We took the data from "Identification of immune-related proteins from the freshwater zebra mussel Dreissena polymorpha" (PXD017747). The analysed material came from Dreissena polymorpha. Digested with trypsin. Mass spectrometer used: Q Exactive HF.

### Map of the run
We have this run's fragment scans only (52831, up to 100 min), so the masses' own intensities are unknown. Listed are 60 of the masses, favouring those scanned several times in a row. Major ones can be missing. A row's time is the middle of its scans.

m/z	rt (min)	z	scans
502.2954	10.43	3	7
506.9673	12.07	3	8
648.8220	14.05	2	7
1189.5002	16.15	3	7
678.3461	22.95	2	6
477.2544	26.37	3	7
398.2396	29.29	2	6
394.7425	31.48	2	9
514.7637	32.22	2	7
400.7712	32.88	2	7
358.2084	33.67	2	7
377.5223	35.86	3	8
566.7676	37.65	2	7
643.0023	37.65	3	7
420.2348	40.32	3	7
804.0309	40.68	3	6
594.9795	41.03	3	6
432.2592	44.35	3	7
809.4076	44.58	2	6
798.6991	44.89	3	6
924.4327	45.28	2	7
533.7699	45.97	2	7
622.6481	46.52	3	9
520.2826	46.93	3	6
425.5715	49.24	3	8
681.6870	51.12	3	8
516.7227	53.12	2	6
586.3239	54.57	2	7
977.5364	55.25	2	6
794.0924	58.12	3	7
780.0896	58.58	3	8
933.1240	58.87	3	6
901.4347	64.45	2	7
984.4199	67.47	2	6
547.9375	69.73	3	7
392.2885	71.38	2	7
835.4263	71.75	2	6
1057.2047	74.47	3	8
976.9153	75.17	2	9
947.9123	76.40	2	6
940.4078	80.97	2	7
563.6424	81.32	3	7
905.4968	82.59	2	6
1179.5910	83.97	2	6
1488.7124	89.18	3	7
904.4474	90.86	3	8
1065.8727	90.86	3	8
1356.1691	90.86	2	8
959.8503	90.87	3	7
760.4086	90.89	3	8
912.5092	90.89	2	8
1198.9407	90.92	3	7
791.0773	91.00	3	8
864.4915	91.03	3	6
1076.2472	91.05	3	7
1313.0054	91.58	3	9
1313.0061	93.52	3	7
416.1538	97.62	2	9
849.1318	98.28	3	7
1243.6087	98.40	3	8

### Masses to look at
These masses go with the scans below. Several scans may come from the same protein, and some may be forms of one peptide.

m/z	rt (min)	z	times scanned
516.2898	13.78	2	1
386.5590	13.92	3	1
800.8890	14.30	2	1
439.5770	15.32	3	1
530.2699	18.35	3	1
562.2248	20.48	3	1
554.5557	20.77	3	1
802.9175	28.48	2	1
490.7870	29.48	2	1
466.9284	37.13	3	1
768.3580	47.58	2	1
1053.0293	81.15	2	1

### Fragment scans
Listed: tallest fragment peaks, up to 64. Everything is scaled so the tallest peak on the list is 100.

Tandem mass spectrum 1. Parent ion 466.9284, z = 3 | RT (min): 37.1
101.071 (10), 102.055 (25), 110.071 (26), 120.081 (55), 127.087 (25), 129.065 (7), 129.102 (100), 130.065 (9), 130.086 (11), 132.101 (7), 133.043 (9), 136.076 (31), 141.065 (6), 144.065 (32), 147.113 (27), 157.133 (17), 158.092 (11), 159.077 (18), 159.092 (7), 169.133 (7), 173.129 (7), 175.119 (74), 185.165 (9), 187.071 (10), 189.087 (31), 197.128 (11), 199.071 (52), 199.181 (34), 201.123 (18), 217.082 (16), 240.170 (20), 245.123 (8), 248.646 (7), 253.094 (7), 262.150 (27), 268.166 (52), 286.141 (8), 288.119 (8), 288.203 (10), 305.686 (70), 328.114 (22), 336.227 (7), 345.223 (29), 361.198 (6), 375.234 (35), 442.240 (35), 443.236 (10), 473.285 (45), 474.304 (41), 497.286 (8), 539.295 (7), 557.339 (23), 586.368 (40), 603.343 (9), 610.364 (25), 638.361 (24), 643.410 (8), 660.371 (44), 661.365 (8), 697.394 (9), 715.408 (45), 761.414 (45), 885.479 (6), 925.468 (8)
Top hit: LGRDPVTGEVISR 99%
Source protein: PH domain-containing protein (DPMN_021000, A0A9D4SAQ1)
What each peak is: 102.055 [imm(E)], 158.092 [y1-NH3], 175.119 [y1], 245.123 [y2-NH3], 262.150 [y2], 286.141 [internal-GEV], 288.119 [internal-TGE], 361.198 [b7-H2O 2+], 375.234 [y3], 442.240 [b4], 474.304 [y4], 539.295 [b5], 603.343 [y5], 610.364 [a6], 638.361 [b6], 660.371 [y6], 761.414 [y7], 925.468 [b9]

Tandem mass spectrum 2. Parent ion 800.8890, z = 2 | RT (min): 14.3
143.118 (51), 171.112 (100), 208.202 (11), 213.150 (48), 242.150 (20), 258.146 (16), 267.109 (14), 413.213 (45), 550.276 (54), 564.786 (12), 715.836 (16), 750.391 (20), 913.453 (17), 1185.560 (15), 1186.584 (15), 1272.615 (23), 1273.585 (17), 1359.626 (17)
Top hit: VAASSGSQYSIHHEK 99%
Source protein: Drebrin-like protein (DPMN_098382, A0A9D4R6M6)
What each peak is: 143.118 [a2], 171.112 [b2], 242.150 [b3], 258.146 [y2-H2O], 267.109 [internal-HE], 413.213 [y3], 550.276 [y4], 564.786 [y9 2+], 715.836 [y13 2+], 750.391 [y6], 913.453 [y7], 1185.560 [y10], 1272.615 [y11], 1359.626 [y12]

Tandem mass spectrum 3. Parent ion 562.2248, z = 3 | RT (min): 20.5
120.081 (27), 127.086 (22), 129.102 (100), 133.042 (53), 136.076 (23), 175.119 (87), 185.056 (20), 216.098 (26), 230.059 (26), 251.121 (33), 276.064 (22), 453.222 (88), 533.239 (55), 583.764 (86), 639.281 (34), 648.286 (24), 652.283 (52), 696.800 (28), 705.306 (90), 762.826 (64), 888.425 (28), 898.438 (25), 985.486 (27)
Top hit: C(cam)DNETC(cam)PRPGC(cam)YR 99%
Source protein: Tr-type G domain-containing protein (DPMN_042200, A0A9D4D0E9)
What each peak is: 133.042 [a1], 136.076 [imm(Y)], 175.119 [y1], 276.064 [b2], 453.222 [y7 2+], 533.239 [y8 2+], 583.764 [y9 2+], 639.281 [y10-H2O 2+], 648.286 [y10 2+], 652.283 [y5], 696.800 [y11-NH3 2+], 705.306 [y11 2+], 762.826 [y12 2+], 888.425 [y7-NH3]

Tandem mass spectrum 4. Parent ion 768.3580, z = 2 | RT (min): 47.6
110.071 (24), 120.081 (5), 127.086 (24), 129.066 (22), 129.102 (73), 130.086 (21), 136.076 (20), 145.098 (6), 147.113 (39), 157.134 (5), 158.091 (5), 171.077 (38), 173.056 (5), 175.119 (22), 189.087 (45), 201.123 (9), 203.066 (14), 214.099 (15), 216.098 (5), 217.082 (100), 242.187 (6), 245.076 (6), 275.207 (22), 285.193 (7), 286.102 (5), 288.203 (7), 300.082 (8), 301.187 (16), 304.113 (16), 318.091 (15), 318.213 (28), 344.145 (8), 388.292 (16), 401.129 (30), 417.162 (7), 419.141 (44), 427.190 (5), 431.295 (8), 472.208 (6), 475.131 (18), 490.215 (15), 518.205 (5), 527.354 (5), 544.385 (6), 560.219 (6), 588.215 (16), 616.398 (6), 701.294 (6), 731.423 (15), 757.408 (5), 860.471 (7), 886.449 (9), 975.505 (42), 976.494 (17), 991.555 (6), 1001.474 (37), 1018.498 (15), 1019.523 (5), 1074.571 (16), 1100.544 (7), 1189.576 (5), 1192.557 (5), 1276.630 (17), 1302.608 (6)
Top hit: none found

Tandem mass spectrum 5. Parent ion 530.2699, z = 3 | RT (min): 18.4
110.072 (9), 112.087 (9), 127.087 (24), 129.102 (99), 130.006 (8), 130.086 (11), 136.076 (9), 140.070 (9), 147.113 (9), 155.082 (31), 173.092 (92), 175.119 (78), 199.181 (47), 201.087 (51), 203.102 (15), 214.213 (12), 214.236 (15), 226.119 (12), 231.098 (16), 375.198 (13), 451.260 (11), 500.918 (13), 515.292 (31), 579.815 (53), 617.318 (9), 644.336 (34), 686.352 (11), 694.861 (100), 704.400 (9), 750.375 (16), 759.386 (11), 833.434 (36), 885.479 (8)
Top hit: AETEEQKRLEAER 99%
Source protein: Drebrin-like protein (DPMN_098382, A0A9D4R6M6)
What each peak is: 112.087 [imm(R-NH3)], 173.092 [a2], 175.119 [y1], 201.087 [b2], 203.102 [internal-ET-CO], 231.098 [internal-ET], 375.198 [y3], 451.260 [y7 2+], 515.292 [y8 2+], 579.815 [y9 2+], 617.318 [y5], 644.336 [y10 2+], 686.352 [y11-NH3 2+], 694.861 [y11 2+], 750.375 [y12-H2O 2+], 759.386 [y12 2+]

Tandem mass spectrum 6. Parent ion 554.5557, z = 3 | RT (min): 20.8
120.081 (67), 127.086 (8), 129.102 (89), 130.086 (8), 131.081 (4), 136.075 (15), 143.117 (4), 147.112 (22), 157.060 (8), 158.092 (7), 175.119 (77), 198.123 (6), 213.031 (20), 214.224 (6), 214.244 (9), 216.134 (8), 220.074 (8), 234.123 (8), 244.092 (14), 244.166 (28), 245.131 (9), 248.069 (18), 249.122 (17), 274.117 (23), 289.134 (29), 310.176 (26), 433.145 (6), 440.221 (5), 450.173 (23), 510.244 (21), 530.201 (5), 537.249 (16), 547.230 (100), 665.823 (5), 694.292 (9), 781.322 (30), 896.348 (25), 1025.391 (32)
Top hit: SC(cam)SSSKEDSFPC(cam)DR 99%
Source protein: Tr-type G domain-containing protein (DPMN_042200, A0A9D4D0E9)
What each peak is: 120.081 [imm(F)], 158.092 [y1-NH3], 175.119 [y1], 198.123 [internal-SK-H2O], 216.134 [internal-SK], 220.074 [a2], 248.069 [b2], 274.117 [y4 2+], 433.145 [y3-NH3], 450.173 [y3], 530.201 [y4-NH3], 547.230 [y4], 694.292 [y5], 781.322 [y6], 896.348 [y7], 1025.391 [y8]

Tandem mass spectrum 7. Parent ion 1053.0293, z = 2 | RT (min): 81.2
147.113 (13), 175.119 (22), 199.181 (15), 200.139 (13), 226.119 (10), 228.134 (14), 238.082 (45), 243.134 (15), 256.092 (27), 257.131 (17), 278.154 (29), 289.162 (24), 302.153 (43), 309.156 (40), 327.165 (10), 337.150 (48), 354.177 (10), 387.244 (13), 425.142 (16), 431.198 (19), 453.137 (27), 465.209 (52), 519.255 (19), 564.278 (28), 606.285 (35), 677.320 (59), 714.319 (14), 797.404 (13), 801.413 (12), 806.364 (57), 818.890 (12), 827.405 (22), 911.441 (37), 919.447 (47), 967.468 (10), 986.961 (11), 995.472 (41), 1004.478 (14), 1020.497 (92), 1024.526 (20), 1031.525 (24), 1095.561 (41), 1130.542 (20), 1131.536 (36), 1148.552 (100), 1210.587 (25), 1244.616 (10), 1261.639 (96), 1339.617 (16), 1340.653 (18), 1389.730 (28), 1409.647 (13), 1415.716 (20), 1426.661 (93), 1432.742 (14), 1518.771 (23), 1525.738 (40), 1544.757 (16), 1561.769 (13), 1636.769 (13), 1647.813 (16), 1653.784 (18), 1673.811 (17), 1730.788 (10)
Top hit: unassigned

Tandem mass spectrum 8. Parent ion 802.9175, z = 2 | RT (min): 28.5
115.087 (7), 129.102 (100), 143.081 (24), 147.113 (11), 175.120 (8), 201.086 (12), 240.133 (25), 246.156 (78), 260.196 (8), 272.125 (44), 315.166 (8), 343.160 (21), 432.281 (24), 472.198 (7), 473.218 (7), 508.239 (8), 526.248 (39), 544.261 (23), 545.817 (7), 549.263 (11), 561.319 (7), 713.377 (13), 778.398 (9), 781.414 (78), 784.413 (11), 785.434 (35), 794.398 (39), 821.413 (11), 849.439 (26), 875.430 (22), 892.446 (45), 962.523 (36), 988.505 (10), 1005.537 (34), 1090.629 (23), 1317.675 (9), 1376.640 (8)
Top hit: AAEAEKLATK(carb)TSDAR 85%
Source protein: Drebrin-like protein (DPMN_098382, A0A9D4R6M6)
What each peak is: 115.087 [a2], 143.081 [b2], 175.120 [y1], 201.086 [internal-AE], 246.156 [y2], 272.125 [b3], 315.166 [a4], 343.160 [b4], 472.198 [b5], 549.263 [y5], 713.377 [b7], 784.413 [b8], 794.398 [precursor-NH3 2+], 821.413 [y7], 875.430 [y8-NH3], 892.446 [y8], 988.505 [y9-NH3], 1005.537 [y9]

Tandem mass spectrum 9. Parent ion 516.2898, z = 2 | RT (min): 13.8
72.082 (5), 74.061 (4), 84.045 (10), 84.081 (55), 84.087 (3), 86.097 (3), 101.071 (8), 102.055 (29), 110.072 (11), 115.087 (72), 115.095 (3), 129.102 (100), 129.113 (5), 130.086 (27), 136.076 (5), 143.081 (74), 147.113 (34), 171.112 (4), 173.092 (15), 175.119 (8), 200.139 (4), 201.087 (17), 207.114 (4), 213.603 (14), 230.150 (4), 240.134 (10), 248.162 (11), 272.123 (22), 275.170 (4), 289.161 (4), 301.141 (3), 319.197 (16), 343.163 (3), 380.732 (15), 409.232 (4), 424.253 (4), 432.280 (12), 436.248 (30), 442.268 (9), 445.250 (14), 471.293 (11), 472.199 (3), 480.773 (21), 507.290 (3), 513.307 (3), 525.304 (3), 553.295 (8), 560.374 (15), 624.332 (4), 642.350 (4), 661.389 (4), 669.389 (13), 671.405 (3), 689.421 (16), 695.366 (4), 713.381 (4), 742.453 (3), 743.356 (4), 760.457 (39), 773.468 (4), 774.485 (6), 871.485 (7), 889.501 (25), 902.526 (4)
Compared with scan 8, this peptide measures about 573.26 Da lighter. The peaks in common include scan 8's b2, b3, b4, b5 and b7. Moved by the same mass: scan 8's y7 to 248.162 (y2 here), y8 to 319.197 (y3 here), y9 to 432.280 (y4 here).
Top hit: AAEAEKLATK 99%
Source protein: Drebrin-like protein (DPMN_098382, A0A9D4R6M6)
What each peak is: 74.061 [imm(T)], 84.045 [imm(E-H2O)], 84.081 [imm(K-NH3)], 86.097 [imm(L/I)], 102.055 [imm(E)], 115.087 [a2], 129.102 [y1-H2O], 130.086 [y1-NH3], 143.081 [b2], 147.113 [y1], 173.092 [internal-AT], 201.087 [internal-AE], 230.150 [y2-H2O], 248.162 [y2], 272.123 [b3], 319.197 [y3], 343.163 [b4], 380.732 [y7 2+], 432.280 [y4], 436.248 [y8-H2O 2+], 442.268 [internal-AEKL], 445.250 [y8 2+], 472.199 [b5], 480.773 [y9 2+], 507.290 [precursor-H2O 2+], 560.374 [y5], 671.405 [y6-H2O], 689.421 [y6], 695.366 [b7-H2O], 713.381 [b7], 742.453 [y7-H2O], 760.457 [y7], 871.485 [y8-H2O], 889.501 [y8]

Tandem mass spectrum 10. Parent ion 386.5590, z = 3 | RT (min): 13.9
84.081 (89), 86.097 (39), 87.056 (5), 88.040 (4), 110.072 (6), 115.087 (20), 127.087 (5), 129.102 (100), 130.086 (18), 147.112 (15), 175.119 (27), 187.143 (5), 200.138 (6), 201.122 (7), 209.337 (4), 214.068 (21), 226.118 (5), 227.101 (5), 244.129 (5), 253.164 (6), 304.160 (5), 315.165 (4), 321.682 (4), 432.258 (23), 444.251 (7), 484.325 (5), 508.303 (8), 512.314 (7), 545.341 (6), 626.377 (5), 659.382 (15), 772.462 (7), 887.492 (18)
Top hit: AAKDINIKER 99%
Source protein: Drebrin-like protein (DPMN_098382, A0A9D4R6M6)
What each peak is: 84.081 [imm(K-NH3)], 86.097 [imm(L/I)], 87.056 [imm(N)], 88.040 [imm(D)], 115.087 [a2], 127.087 [b3-H2O 2+], 175.119 [y1], 253.164 [b3-H2O], 304.160 [y2], 315.165 [internal-AKD], 321.682 [y5-NH3 2+], 432.258 [y3], 444.251 [y7 2+], 508.303 [y8 2+], 545.341 [y4], 659.382 [y5], 772.462 [y6], 887.492 [y7]

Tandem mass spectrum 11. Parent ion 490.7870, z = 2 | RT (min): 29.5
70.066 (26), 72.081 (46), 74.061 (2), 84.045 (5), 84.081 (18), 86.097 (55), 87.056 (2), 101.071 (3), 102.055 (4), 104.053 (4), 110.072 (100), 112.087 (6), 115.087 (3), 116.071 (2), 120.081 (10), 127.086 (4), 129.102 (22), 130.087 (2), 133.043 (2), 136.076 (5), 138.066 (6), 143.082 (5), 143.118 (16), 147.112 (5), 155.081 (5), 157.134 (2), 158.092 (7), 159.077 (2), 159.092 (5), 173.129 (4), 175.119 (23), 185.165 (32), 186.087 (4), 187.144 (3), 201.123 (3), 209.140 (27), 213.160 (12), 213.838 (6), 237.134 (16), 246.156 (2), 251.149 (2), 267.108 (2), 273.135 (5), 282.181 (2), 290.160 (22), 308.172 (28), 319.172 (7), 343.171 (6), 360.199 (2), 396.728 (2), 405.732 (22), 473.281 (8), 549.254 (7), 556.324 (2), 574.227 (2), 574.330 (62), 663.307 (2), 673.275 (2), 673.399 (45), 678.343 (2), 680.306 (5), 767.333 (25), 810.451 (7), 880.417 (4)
Top hit: GIHVTINAR 99%
Source protein: Drebrin-like protein (DPMN_098382, A0A9D4R6M6)
What each peak is: 72.081 [imm(V)], 74.061 [imm(T)], 86.097 [imm(L/I)], 87.056 [imm(N)], 110.072 [imm(H)], 112.087 [imm(R-NH3)], 143.118 [a2], 158.092 [y1-NH3], 173.129 [internal-VT-CO], 175.119 [y1], 186.087 [internal-NA], 201.123 [internal-VT], 209.140 [internal-HV-CO], 237.134 [internal-HV], 246.156 [y2], 251.149 [internal-IH], 290.160 [b3-H2O], 308.172 [b3], 343.171 [y3-NH3], 360.199 [y3], 396.728 [y7-H2O 2+], 405.732 [y7 2+], 473.281 [y4], 556.324 [y5-H2O], 574.330 [y5], 673.399 [y6], 810.451 [y7]

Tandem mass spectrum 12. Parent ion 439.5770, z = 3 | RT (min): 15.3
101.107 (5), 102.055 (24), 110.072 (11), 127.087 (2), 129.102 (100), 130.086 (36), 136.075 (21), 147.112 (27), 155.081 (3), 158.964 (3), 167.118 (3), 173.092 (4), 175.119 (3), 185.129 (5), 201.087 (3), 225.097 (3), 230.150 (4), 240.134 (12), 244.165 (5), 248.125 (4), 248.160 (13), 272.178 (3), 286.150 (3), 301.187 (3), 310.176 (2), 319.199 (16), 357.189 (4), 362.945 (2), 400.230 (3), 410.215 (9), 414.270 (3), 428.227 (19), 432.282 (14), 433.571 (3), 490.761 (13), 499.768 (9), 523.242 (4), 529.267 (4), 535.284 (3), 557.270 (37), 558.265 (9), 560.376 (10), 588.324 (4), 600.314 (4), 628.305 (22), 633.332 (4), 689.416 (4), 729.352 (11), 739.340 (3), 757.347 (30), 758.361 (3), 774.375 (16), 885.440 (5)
Against scan 9, the neutral mass is about 285.14 Da heavier. Recurring here: that scan's y1, y2, y3, y4, y5 and y6. Moved by the same mass: scan 9's b2 to 428.227 (b4 here), b3 to 557.270 (b5 here), b4 to 628.305 (b6 here), b5 to 757.347 (b7 here).
Top hit: ERAAEAEKLATK 99%
Source protein: Drebrin-like protein (DPMN_098382, A0A9D4R6M6)
What each peak is: 101.107 [imm(K)], 102.055 [a1], 129.102 [y1-H2O], 130.086 [y1-NH3], 147.112 [y1], 155.081 [internal-AT-H2O], 173.092 [internal-AT], 185.129 [internal-LA], 201.087 [internal-AE], 230.150 [y2-H2O], 248.160 [y2], 272.178 [y5-NH3 2+], 286.150 [b2], 301.187 [y3-H2O], 319.199 [y3], 357.189 [b3], 400.230 [a4], 410.215 [b4-H2O], 414.270 [y4-H2O], 428.227 [b4], 432.282 [y4], 433.571 [precursor-H2O 3+], 490.761 [b9-H2O 2+], 499.768 [b9 2+], 535.284 [b10 2+], 557.270 [b5], 560.376 [y5], 600.314 [a6], 628.305 [b6], 689.416 [y6], 729.352 [a7], 739.340 [b7-H2O], 757.347 [b7], 885.440 [b8]

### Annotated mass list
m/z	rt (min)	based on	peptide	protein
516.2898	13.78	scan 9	AAEAEKLATK	Drebrin-like protein (A0A9D4R6M6)
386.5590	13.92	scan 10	AAKDINIKER	Drebrin-like protein (A0A9D4R6M6)
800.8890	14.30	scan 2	VAASSGSQYSIHHEK	Drebrin-like protein (A0A9D4R6M6)
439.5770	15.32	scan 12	ERAAEAEKLATK	Drebrin-like protein (A0A9D4R6M6)
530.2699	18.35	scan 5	AETEEQKRLEAER	Drebrin-like protein (A0A9D4R6M6)
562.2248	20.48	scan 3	C(cam)DNETC(cam)PRPGC(cam)YR	Tr-type G domain-containing protein (A0A9D4D0E9)
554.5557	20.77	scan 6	SC(cam)SSSKEDSFPC(cam)DR	Tr-type G domain-containing protein (A0A9D4D0E9)
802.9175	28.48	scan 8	AAEAEKLATK(carb)TSDAR	Drebrin-like protein (A0A9D4R6M6)
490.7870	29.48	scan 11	GIHVTINAR	Drebrin-like protein (A0A9D4R6M6)
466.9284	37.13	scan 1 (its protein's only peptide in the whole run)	LGRDPVTGEVISR	PH domain-containing protein (A0A9D4SAQ1) (rests on one peptide)
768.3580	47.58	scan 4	not assigned	-
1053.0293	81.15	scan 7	not assigned	-

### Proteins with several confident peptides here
- Scans 2, 5, 8, 9, 10, 11 and 12: 7 peptides of Drebrin-like protein (DPMN_098382, A0A9D4R6M6). These scans cover residues 33-41, 55-69, 88-97, 104-116 and 198-214 of its 451 residues.
- Scans 3 and 6: 2 peptides of Tr-type G domain-containing protein (DPMN_042200, A0A9D4D0E9). These scans cover residues 92-118 of its 258 residues.